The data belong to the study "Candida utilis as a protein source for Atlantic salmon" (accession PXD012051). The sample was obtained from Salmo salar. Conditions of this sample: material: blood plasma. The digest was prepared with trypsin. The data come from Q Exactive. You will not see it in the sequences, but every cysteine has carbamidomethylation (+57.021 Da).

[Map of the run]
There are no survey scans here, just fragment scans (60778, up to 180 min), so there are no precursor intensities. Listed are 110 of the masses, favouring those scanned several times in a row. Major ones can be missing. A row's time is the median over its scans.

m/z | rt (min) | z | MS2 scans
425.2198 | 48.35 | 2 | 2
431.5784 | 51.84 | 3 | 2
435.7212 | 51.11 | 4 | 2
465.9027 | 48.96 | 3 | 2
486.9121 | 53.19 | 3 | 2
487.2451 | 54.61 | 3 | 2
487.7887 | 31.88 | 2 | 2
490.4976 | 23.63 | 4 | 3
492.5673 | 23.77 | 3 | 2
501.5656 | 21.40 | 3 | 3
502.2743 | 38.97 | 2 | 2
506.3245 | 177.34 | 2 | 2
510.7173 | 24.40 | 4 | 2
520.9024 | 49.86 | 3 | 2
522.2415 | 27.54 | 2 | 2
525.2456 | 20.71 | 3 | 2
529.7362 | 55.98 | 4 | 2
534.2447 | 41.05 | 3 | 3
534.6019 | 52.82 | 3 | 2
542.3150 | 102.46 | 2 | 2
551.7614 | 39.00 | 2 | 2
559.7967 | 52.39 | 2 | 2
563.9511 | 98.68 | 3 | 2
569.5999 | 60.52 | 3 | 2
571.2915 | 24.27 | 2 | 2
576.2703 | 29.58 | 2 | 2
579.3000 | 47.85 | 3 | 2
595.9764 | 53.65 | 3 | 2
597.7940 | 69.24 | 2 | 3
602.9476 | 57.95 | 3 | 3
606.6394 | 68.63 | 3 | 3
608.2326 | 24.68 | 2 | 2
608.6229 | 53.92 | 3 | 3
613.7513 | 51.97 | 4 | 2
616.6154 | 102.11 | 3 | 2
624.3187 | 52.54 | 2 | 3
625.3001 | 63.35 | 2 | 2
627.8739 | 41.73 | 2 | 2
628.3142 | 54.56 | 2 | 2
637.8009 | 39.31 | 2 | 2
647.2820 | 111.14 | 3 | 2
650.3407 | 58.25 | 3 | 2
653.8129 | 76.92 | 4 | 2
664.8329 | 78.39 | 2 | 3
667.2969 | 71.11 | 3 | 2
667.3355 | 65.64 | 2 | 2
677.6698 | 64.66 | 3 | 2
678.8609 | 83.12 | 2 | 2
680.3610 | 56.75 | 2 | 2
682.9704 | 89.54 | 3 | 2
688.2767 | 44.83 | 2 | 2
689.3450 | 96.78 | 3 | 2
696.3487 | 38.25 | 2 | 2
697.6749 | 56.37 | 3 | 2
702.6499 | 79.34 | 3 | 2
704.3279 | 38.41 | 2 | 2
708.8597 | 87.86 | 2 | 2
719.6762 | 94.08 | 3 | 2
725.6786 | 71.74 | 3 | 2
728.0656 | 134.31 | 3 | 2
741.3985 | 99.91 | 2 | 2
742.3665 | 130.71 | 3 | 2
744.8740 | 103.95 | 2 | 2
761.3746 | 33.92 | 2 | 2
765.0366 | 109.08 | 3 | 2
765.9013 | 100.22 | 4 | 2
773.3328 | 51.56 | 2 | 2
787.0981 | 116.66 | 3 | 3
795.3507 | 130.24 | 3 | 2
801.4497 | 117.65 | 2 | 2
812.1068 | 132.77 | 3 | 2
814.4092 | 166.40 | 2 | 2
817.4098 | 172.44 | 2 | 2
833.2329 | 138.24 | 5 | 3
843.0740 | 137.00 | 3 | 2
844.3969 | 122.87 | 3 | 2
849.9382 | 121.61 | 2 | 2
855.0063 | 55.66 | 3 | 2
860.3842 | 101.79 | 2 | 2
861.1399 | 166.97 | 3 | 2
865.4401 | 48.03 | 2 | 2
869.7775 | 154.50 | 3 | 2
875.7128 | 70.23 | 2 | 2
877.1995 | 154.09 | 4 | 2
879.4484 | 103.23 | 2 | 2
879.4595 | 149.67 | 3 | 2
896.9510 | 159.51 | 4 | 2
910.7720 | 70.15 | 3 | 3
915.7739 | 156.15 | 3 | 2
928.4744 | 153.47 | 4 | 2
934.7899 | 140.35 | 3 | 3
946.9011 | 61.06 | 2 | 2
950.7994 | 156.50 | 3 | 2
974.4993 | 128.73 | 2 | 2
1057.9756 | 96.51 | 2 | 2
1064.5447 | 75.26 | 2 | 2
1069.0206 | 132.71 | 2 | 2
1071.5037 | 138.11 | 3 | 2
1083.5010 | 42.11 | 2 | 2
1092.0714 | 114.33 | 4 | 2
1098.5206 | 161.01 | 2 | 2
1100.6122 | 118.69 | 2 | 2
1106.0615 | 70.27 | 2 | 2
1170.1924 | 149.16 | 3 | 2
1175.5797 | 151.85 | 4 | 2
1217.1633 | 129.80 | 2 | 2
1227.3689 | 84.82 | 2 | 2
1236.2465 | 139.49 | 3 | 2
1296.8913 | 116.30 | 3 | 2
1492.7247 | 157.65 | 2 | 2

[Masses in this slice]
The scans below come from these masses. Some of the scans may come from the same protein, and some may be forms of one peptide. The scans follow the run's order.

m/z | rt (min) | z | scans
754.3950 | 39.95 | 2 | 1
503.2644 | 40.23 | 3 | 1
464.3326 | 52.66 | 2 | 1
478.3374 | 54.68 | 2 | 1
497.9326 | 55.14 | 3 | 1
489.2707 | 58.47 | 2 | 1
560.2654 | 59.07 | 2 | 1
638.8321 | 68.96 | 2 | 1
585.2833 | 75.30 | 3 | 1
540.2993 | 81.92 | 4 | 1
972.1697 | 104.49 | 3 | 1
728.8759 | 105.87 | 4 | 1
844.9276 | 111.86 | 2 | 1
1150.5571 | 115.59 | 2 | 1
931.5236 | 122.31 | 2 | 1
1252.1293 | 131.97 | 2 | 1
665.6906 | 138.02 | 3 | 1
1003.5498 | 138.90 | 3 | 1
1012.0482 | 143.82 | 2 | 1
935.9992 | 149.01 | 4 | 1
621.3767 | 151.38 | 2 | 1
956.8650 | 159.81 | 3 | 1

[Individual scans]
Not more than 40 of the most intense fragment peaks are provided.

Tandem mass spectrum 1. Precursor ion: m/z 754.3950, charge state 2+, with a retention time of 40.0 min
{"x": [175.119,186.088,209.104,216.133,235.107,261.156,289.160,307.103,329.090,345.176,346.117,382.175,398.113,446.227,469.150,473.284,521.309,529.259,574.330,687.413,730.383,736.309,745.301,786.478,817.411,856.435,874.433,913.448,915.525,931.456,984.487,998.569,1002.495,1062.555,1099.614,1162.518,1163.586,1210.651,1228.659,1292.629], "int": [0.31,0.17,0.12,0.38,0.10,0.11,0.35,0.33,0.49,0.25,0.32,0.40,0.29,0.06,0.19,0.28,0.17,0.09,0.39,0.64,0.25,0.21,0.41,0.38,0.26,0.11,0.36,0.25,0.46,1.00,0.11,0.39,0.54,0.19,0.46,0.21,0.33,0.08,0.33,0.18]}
Peptide call: SKETM[+15.9949]EVLTGQIR
Confidence: 99%
Peak assignments: 175.119 [y1], 216.133 [b2], 345.176 [b3], 446.227 [b4], 473.284 [y4], 529.259 [b5-CH4SO], 574.330 [y5], 687.413 [y6], 786.478 [y7], 915.525 [y8], 1062.555 [y9], 1099.614 [y10-CH4SO], 1163.586 [y10], 1292.629 [y11]

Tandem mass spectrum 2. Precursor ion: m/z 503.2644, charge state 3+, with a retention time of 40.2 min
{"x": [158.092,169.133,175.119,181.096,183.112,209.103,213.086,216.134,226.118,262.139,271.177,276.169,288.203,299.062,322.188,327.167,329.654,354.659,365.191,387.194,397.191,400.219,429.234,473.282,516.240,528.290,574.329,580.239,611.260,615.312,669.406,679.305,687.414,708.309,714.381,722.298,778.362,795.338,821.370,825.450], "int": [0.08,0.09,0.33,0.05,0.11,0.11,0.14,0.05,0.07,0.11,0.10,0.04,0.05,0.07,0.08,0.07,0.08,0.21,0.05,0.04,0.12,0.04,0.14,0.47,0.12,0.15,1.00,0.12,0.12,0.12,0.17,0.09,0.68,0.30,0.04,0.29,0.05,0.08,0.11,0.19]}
Same neutral mass as scan 1, at another charge and at about the same time. Recurring here: that scan's b2, y1, y4, y5 and y6.
Peptide call: SKETM[+15.9949]EVLTGQIR
Confidence: 99%
Peak assignments: 158.092 [y1-NH3], 175.119 [y1], 216.134 [b2], 271.177 [y2-NH3], 288.203 [y2], 327.167 [b3-H2O], 400.219 [int LTGQ], 473.282 [y4], 574.329 [y5], 669.406 [y6-H2O], 687.414 [y6], 722.298 [b6], 821.370 [b7]

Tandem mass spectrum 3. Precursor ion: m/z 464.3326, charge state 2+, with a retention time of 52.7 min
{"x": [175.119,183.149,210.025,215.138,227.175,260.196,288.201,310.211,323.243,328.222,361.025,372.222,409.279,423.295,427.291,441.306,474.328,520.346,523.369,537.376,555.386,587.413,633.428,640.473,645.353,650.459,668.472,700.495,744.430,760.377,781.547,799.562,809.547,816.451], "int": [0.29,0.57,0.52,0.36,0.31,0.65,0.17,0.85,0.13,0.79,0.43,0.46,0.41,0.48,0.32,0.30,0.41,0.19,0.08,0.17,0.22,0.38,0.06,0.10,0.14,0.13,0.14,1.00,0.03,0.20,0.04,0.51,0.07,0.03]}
Peptide call: KVILTILK
Confidence: 99%
Peak assignments: 260.196 [y2], 310.211 [int ILT-H2O], 323.243 [b3-H2O], 328.222 [int ILT], 427.291 [int VILT], 441.306 [int ILTI], 474.328 [y4], 537.376 [b5-H2O], 555.386 [b5], 587.413 [y5], 640.473 [a6], 650.459 [b6-H2O], 668.472 [b6], 700.495 [y6], 781.547 [b7], 799.562 [y7]

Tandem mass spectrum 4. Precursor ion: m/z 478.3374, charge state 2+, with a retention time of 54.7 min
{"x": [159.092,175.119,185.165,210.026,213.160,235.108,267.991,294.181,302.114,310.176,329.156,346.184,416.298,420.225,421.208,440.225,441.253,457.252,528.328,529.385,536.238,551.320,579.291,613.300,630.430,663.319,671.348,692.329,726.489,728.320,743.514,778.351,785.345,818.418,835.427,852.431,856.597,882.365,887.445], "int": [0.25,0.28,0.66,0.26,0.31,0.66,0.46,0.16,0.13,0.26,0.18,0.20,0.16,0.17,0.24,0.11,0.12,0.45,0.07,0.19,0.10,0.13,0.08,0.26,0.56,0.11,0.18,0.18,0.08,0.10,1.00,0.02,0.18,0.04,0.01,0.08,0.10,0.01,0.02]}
Peptide call: VILTILKR
Confidence: 99%
Peak assignments: 175.119 [y1], 185.165 [a2], 213.160 [b2], 416.298 [y3], 529.385 [y4], 630.430 [y5], 726.489 [y6-NH3], 743.514 [y6], 856.597 [y7]

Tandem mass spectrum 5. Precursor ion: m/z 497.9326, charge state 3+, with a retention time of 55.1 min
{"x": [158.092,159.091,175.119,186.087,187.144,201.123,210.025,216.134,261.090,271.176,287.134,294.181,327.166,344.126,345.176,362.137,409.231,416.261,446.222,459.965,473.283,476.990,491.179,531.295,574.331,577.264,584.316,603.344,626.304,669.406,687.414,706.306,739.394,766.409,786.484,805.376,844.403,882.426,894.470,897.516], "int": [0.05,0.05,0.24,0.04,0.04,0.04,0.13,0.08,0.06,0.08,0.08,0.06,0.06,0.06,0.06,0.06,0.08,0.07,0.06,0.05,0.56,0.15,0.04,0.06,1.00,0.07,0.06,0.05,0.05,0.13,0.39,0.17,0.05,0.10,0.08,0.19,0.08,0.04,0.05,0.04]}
Relative to scan 2, this peptide measures about 16.00 Da lighter. Shared peaks include that scan's b2, y1, y4, y5 and y6. Shifted by that mass: scan 2's b6 to 706.306, b7 to 805.376.
Peptide call: SKETMEVLTGQIR
Confidence: 99%
Peak assignments: 158.092 [y1-NH3], 175.119 [y1], 186.087 [int GQ], 216.134 [b2], 261.090 [int ME], 271.176 [y2-NH3], 287.134 [int TGQ], 327.166 [b3-H2O], 344.126 [int ETM-H2O], 345.176 [b3], 362.137 [int ETM], 416.261 [y3], 446.222 [b4], 473.283 [y4], 491.179 [int ETME], 574.331 [y5], 577.264 [b5], 669.406 [y6-H2O], 687.414 [y6], 706.306 [b6], 786.484 [y7], 805.376 [b7], 897.516 [y8-H2O]

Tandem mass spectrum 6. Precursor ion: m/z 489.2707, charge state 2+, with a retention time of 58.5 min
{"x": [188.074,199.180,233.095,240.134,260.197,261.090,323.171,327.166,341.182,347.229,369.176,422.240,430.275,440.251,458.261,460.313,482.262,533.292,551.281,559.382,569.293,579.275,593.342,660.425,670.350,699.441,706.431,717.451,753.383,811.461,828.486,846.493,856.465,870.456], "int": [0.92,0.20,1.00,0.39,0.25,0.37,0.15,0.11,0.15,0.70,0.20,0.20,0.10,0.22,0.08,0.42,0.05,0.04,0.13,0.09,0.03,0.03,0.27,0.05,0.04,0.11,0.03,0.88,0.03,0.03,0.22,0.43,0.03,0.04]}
Peptide call: MEGTVLSLK
Confidence: 99%
Peak assignments: 233.095 [a2], 260.197 [y2], 261.090 [b2], 347.229 [y3], 460.313 [y4], 559.382 [y5], 660.425 [y6], 699.441 [y7-H2O], 717.451 [y7], 828.486 [y8-H2O], 846.493 [y8]

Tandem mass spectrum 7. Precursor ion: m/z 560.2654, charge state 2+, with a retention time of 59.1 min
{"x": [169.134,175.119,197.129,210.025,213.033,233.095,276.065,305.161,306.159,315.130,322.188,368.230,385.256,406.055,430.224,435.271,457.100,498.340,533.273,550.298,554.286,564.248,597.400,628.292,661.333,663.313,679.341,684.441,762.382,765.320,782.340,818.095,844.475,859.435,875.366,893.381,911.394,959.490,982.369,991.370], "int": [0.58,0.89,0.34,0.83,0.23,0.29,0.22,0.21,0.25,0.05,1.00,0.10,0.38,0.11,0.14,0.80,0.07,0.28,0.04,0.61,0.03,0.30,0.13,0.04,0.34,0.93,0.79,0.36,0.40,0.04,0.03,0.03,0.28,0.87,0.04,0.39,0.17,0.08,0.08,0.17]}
Peptide call: CDCSVLPLR
Confidence: 99%
Peak assignments: 175.119 [y1], 276.065 [b2], 368.230 [y3-NH3], 385.256 [y3], 498.340 [y4], 684.441 [y6], 844.475 [y7], 959.490 [y8]

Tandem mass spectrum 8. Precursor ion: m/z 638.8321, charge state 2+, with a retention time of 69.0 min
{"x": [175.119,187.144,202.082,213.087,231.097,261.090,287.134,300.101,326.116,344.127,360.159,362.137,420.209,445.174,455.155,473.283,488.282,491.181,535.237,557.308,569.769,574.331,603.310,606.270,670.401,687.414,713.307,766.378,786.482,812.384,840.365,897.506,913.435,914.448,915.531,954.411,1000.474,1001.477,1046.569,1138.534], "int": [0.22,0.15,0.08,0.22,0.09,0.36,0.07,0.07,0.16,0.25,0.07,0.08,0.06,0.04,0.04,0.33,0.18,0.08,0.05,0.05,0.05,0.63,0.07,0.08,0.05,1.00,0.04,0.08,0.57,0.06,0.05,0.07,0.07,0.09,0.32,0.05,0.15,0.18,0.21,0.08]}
Relative to scan 5, this peptide measures about 215.13 Da lighter. Recurring here: scan 5's y1, y4, y5, y6 and y7. Moved by the same mass: scan 5's b4 to 231.097 (b2 here), b5 to 362.137 (b3 here), b6 to 491.181 (b4 here).
Peptide call: ETMEVLTGQIR
Confidence: 99%
Peak assignments: 175.119 [y1], 213.087 [b2-H2O], 231.097 [b2], 261.090 [int ME], 287.134 [int TGQ], 344.127 [b3-H2O], 360.159 [int MEV], 362.137 [b3], 473.283 [y4], 491.181 [b4], 557.308 [y5-NH3], 574.331 [y5], 687.414 [y6], 786.482 [y7], 915.531 [y8], 1046.569 [y9]

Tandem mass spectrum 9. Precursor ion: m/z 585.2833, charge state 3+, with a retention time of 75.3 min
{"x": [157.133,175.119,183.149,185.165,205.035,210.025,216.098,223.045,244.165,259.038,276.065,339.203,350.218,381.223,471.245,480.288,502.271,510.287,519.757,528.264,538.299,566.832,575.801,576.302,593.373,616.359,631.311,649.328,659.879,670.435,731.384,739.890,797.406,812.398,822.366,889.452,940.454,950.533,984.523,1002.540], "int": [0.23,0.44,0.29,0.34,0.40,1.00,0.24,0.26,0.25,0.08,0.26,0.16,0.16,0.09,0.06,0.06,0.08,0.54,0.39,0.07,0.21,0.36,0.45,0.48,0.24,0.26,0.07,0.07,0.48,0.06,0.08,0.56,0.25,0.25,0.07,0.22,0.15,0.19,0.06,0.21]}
Peptide call: CDCSVLPLRDYSLR
Confidence: 99%
Peak assignments: 175.119 [y1], 276.065 [b2], 510.287 [y8^2], 538.299 [y4], 566.832 [y9^2], 616.359 [y10^2], 659.879 [y11^2], 731.384 [y12-NH3^2], 739.890 [y12^2], 797.406 [y13^2], 1002.540 [y8-NH3]

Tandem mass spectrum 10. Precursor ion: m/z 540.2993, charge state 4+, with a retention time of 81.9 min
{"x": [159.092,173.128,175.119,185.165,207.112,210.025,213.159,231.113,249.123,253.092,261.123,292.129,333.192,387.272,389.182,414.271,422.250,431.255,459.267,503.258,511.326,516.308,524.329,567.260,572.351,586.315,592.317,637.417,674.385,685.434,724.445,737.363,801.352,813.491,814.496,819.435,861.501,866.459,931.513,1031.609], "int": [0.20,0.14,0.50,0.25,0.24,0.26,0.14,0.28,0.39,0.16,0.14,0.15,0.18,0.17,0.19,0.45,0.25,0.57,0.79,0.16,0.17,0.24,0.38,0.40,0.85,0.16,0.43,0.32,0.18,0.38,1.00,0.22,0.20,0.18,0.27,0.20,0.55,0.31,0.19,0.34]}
Peptide call: LSALHDETFLGLHSLHVLR
Confidence: 90%
Peak assignments: 173.128 [a2], 175.119 [y1], 387.272 [y3], 422.250 [y7-H2O^2], 431.255 [y7^2], 516.308 [y9^2], 524.329 [y4], 637.417 [y5], 724.445 [y6], 861.501 [y7], 1031.609 [y9]
Apparently also in the isolation window: KTAIPYQQLLGLNR/3 at m/z 538.98, with 414.271 [b4], 459.267 [y4], 511.326 [b5], 572.351 [y5], 674.385 [b6], 685.434 [y6], 813.491 [y7]

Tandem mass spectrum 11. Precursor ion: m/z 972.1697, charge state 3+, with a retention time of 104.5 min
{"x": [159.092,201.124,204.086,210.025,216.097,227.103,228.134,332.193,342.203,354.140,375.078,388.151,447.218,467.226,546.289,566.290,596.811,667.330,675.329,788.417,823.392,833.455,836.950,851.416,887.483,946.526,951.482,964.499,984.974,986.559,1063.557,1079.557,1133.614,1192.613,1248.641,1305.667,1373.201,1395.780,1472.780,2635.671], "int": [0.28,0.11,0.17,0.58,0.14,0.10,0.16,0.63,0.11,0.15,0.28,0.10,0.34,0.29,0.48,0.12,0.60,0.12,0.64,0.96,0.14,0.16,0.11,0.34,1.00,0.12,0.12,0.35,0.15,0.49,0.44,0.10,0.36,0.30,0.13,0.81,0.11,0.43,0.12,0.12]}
Peptide call: LNDGKWHLVEISSQGDFVVLEVDGQK picked at isotope +2
Confidence: 98%
Peak assignments: 159.092 [immonium W], 201.124 [int IS], 216.097 [int SQ], 228.134 [b2], 332.193 [y3], 342.203 [int LVE], 447.218 [y4], 546.289 [y5], 596.811 [b10^2], 675.329 [y6], 788.417 [y7], 851.416 [b7], 887.483 [y8], 964.499 [b8], 986.559 [y9], 1063.557 [b9], 1133.614 [y10], 1192.613 [b10], 1248.641 [y11], 1305.667 [y12]

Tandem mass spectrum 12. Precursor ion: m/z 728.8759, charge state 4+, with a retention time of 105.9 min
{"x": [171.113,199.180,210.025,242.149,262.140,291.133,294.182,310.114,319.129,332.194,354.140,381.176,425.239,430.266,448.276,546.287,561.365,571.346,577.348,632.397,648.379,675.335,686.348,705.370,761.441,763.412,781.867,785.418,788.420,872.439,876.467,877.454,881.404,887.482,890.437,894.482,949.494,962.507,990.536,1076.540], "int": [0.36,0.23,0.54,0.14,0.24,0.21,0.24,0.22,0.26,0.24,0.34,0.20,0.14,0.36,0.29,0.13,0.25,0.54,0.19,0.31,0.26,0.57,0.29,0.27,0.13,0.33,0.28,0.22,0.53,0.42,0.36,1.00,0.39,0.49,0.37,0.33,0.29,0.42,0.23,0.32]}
Peptide call: LNDGKWHLVEISSQGDFVVLEVDGQK
Confidence: 60%
Peak assignments: 332.194 [y3], 546.287 [y5], 675.335 [y6], 788.420 [y7], 887.482 [y8], 890.437 [b16^2]

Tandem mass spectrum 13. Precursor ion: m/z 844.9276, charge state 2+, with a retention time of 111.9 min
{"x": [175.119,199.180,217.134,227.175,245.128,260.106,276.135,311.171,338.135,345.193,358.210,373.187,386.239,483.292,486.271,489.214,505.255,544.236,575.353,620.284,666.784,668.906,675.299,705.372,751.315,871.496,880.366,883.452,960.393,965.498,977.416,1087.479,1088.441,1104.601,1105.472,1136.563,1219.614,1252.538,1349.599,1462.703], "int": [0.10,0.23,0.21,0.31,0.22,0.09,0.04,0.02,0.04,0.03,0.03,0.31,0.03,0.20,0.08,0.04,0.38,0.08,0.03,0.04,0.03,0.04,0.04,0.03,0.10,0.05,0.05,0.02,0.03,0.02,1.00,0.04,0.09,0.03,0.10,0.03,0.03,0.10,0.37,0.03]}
Peptide call: LLLPFQPEMDGCIR
Confidence: 99%
Peak assignments: 175.119 [y1], 199.180 [a2], 217.134 [int PF-CO], 227.175 [b2], 245.128 [int PF], 276.135 [int FQ], 358.210 [int LPF], 373.187 [int PFQ], 486.271 [int LPFQ], 489.214 [y8^2], 505.255 [y4], 544.236 [y9-H2O^2], 620.284 [y5], 666.784 [y11-NH3^2], 675.299 [y11^2], 751.315 [y6], 880.366 [y7], 960.393 [y8-NH3], 977.416 [y8], 1087.479 [y9-H2O], 1088.441 [y9-NH3], 1105.472 [y9], 1252.538 [y10], 1349.599 [y11], 1462.703 [y12]

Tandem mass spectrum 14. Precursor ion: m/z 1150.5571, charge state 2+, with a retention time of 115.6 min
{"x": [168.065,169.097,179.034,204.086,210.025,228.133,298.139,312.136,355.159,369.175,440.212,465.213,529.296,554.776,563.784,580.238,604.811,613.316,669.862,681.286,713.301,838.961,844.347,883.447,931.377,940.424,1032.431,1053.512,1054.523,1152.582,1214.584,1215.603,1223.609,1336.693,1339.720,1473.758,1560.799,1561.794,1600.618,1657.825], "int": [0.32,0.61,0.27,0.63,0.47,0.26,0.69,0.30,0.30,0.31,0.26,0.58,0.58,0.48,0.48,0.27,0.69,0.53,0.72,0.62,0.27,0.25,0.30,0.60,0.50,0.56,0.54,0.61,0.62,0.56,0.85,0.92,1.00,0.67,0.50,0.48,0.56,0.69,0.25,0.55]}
Peptide call: MGTFMGLSHLAVINLSGSCFR picked at isotope +2
Confidence: 90%
Peak assignments: 713.301 [y6], 940.424 [y8], 1053.512 [y9], 1054.523 [y9 13C], 1152.582 [y10], 1223.609 [y11], 1336.693 [y12], 1473.758 [y13], 1560.799 [y14], 1561.794 [y14 13C]

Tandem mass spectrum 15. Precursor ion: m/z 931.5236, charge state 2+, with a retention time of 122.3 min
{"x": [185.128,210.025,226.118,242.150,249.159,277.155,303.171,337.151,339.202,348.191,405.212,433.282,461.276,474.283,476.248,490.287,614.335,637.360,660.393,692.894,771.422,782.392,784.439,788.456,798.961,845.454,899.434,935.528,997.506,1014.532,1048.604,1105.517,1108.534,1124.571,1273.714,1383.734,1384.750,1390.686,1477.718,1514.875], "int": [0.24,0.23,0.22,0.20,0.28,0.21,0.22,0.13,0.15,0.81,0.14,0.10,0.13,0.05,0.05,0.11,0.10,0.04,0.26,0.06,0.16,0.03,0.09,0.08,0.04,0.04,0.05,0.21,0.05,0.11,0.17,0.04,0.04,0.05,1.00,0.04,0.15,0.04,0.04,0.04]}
Peptide call: LAYLQPQLFQGLTELK
Confidence: 99%
Peak assignments: 185.128 [b2], 226.118 [int QP], 242.150 [int LQ], 249.159 [int YL-CO], 277.155 [int YL], 339.202 [int LQP], 348.191 [b3], 405.212 [int YLQ], 433.282 [a4], 461.276 [b4], 476.248 [int AYLQ], 490.287 [y4], 637.360 [y11^2], 660.393 [y6], 771.422 [y7-NH3], 788.456 [y7], 935.528 [y8], 1048.604 [y9], 1273.714 [y11], 1384.750 [y12-NH3]

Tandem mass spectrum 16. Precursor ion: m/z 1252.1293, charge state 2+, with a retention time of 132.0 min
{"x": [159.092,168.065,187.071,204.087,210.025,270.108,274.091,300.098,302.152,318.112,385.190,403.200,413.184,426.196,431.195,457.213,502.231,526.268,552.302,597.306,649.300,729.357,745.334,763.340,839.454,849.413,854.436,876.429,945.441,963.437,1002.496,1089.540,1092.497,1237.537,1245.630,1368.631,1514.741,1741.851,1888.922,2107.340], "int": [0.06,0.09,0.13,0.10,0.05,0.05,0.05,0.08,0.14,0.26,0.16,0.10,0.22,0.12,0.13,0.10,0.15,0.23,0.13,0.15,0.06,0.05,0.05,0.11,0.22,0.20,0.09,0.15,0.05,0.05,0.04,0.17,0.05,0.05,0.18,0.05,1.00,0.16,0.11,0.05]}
Peptide call: EGMILAFGGLPGDGVSYSSIEYLK
Confidence: 99%
Peak assignments: 187.071 [b2], 270.108 [int PGD], 300.098 [b3-H2O], 302.152 [int GMI], 318.112 [b3], 403.200 [a4], 413.184 [b4-H2O], 426.196 [int PGDGV], 431.195 [b4], 526.268 [b5-H2O], 552.302 [y4], 597.306 [b6-H2O], 839.454 [y7], 876.429 [b9], 1002.496 [y8], 1089.540 [y9], 1245.630 [y11], 1514.741 [y14], 1741.851 [y17], 1888.922 [y18]

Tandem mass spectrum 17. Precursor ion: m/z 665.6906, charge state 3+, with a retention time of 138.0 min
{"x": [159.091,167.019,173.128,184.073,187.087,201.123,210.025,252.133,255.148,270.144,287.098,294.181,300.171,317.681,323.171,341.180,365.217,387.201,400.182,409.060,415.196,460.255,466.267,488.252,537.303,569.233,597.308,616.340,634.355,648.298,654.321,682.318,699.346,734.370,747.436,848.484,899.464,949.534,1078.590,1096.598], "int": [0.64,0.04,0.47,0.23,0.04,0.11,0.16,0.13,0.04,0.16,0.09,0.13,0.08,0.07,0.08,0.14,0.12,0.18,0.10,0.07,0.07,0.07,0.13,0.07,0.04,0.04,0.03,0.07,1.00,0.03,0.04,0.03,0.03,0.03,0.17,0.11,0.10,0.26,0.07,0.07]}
Peptide call: SLWLDGNLFTTLPATAFK
Confidence: 99%
Peak assignments: 159.091 [immonium W], 173.128 [a2], 201.123 [b2], 252.133 [int PAT-H2O], 270.144 [int PAT], 287.098 [int DGN], 294.181 [y2], 300.171 [int LW], 317.681 [y6^2], 341.180 [int PATA], 365.217 [y3], 387.201 [b3], 400.182 [int LDGN], 415.196 [int WLD], 466.267 [y4], 488.252 [int PATAF], 537.303 [y5], 597.308 [b5-H2O], 616.340 [y6-H2O], 634.355 [y6], 654.321 [b6-H2O], 747.436 [y7], 848.484 [y8], 899.464 [b8], 949.534 [y9], 1078.590 [y10-H2O], 1096.598 [y10]

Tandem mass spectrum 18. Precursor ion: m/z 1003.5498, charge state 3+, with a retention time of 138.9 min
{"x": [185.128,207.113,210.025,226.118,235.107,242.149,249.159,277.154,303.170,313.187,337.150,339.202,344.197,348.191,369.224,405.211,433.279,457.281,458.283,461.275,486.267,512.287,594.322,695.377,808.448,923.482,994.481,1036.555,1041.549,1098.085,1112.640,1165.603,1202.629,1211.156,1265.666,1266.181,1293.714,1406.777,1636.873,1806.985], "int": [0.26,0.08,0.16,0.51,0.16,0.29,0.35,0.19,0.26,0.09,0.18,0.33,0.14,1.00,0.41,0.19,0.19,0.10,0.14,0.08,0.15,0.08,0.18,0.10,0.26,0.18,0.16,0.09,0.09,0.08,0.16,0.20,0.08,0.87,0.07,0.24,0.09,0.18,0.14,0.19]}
Compared with scan 15, the neutral mass is about 1146.59 Da heavier. The peaks in common include scan 15's b2, b3 and b4. Shifted by that mass: that scan's y4 to 1636.873 (y14 here), y6 to 1806.985 (y16 here).
Peptide call: LAYLQPQLFQGLTELKELDLTGNYLK
Confidence: 99%
Peak assignments: 185.128 [b2], 339.202 [int LQP], 348.191 [b3], 405.211 [int YLQ], 433.279 [a4], 461.275 [b4], 486.267 [int PQLF], 594.322 [y5], 695.377 [y6], 808.448 [y7], 923.482 [y8], 1036.555 [y9], 1041.549 [y18^2], 1098.085 [y19^2], 1165.603 [y10], 1265.666 [y22-H2O^2], 1266.181 [y22-NH3^2], 1293.714 [y11], 1406.777 [y12], 1636.873 [y14], 1806.985 [y16]

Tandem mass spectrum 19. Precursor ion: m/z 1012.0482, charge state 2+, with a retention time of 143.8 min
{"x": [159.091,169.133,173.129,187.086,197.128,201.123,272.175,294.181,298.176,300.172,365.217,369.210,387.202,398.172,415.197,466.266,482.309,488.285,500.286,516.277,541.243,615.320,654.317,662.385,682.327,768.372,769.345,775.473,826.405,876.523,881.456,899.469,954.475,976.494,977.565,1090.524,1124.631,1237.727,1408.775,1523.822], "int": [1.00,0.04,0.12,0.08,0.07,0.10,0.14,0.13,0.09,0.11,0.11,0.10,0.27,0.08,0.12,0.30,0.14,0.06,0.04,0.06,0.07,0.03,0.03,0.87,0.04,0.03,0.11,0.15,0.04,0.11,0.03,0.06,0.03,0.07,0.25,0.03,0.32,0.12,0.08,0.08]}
Peptide call: SLWLDGNLFTTLPVTAFK
Confidence: 99%
Peak assignments: 159.091 [immonium W], 169.133 [int PV-CO], 173.129 [a2], 197.128 [int PV], 201.123 [b2], 272.175 [int LW-CO], 294.181 [y2], 298.176 [int PVT], 300.172 [int LW], 365.217 [y3], 369.210 [int PVTA], 387.202 [b3], 415.197 [int WLD], 466.266 [y4], 500.286 [b4], 516.277 [int PVTAF], 615.320 [b5], 654.317 [b6-H2O], 662.385 [y6], 768.372 [b7-H2O], 769.345 [b7-NH3], 775.473 [y7], 876.523 [y8], 881.456 [b8-H2O], 899.469 [b8], 977.565 [y9], 1124.631 [y10], 1237.727 [y11], 1408.775 [y13], 1523.822 [y14]

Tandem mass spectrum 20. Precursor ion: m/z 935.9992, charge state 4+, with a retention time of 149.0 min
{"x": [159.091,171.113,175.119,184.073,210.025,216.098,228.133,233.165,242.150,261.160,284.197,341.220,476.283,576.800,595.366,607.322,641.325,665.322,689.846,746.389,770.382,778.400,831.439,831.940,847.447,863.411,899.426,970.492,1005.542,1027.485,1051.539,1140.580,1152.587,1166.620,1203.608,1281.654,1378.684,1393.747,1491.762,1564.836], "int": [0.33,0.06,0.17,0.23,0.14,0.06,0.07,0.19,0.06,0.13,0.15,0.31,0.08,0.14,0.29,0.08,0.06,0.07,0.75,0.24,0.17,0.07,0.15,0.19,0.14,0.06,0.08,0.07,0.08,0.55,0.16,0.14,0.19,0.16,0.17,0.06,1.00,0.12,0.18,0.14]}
Peptide call: LFAGLPHM[+15.9949]WLLNLGWNSLAVLPETGFHDLHGLR
Confidence: 85%
Alternative assignments: LFAGLPHMWLLNLGW[+15.9949]NSLAVLPETGFHDLHGLR, probability 5%
Peak assignments, taking the likeliest candidate: 159.091 [immonium W], 171.113 [int GL], 175.119 [y1], 228.133 [int LN], 233.165 [a2], 242.150 [int AGL], 261.160 [b2], 284.197 [int LAV], 341.220 [int LLN], 576.800 [y10^2], 595.366 [y5], 641.325 [y11^2], 689.846 [y12^2], 746.389 [y13^2], 831.439 [y15^2], 831.940 [y15^2 13C], 847.447 [y7], 1051.539 [y9], 1152.587 [y10], 1166.620 [y21^2], 1378.684 [y12], 1491.762 [y13]

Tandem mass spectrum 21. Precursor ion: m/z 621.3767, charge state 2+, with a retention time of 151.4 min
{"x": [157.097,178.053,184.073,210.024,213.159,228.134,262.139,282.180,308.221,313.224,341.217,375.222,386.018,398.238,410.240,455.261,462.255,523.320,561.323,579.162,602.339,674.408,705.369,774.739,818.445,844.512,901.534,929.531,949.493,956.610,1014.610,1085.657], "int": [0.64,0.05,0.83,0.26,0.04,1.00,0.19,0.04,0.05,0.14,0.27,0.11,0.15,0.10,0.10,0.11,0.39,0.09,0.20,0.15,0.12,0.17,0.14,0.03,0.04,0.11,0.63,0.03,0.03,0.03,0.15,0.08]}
Peptide call: [+43.0058]-LALGGILVSLDK
Confidence: 90%
Peak assignments: 157.097 [b1], 213.159 [int LV], 228.134 [b2], 262.139 [y2], 313.224 [a3], 341.217 [b3], 375.222 [y3], 398.238 [b4], 455.261 [b5], 462.255 [y4], 561.323 [y5], 674.408 [y6], 844.512 [y8], 901.534 [y9], 1014.610 [y10], 1085.657 [y11]

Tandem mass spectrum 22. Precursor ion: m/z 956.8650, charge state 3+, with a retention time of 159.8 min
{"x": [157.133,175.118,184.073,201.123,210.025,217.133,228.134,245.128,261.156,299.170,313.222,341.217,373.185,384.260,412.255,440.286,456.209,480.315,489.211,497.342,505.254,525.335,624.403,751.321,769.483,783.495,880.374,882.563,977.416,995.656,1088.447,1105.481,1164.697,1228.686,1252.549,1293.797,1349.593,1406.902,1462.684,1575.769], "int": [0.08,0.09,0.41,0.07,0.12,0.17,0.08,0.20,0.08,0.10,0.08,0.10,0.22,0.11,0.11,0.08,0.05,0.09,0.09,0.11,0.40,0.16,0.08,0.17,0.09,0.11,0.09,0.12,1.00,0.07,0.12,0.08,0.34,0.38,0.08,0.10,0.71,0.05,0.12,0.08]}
Relative to scan 13, the neutral mass is about 1179.73 Da heavier. Recurring here: that scan's y6, y7, y8, y8^2, y9, y10, y11 and y12. Shifted by that mass: that scan's b2 to 1406.902 (b14 here).
Peptide call: LALGGILVSLDKLLLPFQPEMDGCIR
Confidence: 90%
Peak assignments: 157.133 [a2], 175.118 [y1], 201.123 [int SL], 217.133 [int PF-CO], 228.134 [int LGG], 245.128 [int PF], 299.170 [int ALGG], 341.217 [int LGGI], 373.185 [int PFQ], 384.260 [a5], 412.255 [b5], 489.211 [y8^2], 497.342 [a6], 505.254 [y4], 525.335 [b6], 751.321 [y6], 880.374 [y7], 882.563 [b17^2], 977.416 [y8], 1088.447 [y9-NH3], 1105.481 [y9], 1252.549 [y10], 1293.797 [b13], 1349.593 [y11], 1406.902 [b14], 1462.684 [y12], 1575.769 [y13]

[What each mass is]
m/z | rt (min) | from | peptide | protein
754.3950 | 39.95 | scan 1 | SKETM[+15.9949]EVLTGQIR | shbg
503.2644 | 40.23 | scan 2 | SKETM[+15.9949]EVLTGQIR | shbg
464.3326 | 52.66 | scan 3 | KVILTILK | shbg
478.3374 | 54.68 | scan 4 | VILTILKR | shbg
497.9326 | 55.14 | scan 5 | SKETMEVLTGQIR | shbg
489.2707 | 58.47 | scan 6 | MEGTVLSLK | shbg
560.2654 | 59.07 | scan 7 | CDCSVLPLR | Insulin-like growth factor-binding protein complex acid labile subunit (A0A1S3S5X3)
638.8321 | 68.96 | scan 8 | ETMEVLTGQIR | shbg
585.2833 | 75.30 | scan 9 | CDCSVLPLRDYSLR | Insulin-like growth factor-binding protein complex acid labile subunit (A0A1S3S5X3)
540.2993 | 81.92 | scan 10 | LSALHDETFLGLHSLHVLR | a variant or close relative of Insulin-like growth factor-binding protein complex acid labile subunit (A0A1S3S5X3)
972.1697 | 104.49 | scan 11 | LNDGKWHLVEISSQGDFVVLEVDGQK picked at isotope +2 | shbg
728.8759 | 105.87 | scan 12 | LNDGKWHLVEISSQGDFVVLEVDGQK (uncertain) | shbg, if the peptide is right
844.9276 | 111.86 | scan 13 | LLLPFQPEMDGCIR | shbg
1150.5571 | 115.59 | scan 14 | MGTFMGLSHLAVINLSGSCFR picked at isotope +2 | Insulin-like growth factor-binding protein complex acid labile subunit (A0A1S3S5X3)
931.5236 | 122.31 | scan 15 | LAYLQPQLFQGLTELK | Insulin-like growth factor-binding protein complex acid labile subunit (A0A1S3S5X3)
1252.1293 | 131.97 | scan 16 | EGMILAFGGLPGDGVSYSSIEYLK | shbg
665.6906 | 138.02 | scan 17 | SLWLDGNLFTTLPATAFK | a variant or close relative of Insulin-like growth factor-binding protein complex acid labile subunit (A0A1S3S5X3)
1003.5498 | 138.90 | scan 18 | LAYLQPQLFQGLTELKELDLTGNYLK | Insulin-like growth factor-binding protein complex acid labile subunit (A0A1S3S5X3)
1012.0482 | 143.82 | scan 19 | SLWLDGNLFTTLPVTAFK | Insulin-like growth factor-binding protein complex acid labile subunit (A0A1S3S5X3)
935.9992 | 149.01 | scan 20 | LFAGLPHM[+15.9949]WLLNLGWNSLAVLPETGFHDLHGLR (site uncertain) | Insulin-like growth factor-binding protein complex acid labile subunit (A0A1S3S5X3)
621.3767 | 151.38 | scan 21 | [+43.0058]-LALGGILVSLDK | shbg
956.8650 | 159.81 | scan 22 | LALGGILVSLDKLLLPFQPEMDGCIR | shbg

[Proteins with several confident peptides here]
- Scans 1, 2, 3, 4, 5, 6, 8, 11, 13, 16, 21 and 22: 10 peptides of Sex hormone-binding globulin (shbg, A0A1S3N6W1). These scans cover residues 123-148, 156-194, 260-268, 287-295 and 340-363 of its 397 residues. Scan 12 may belong here too.
- Scans 7, 9, 10, 14, 15, 17, 18, 19 and 20: 9 peptides of Insulin-like growth factor-binding protein complex acid labile subunit (LOC106607361, A0A1S3S5X3) or of its close relatives.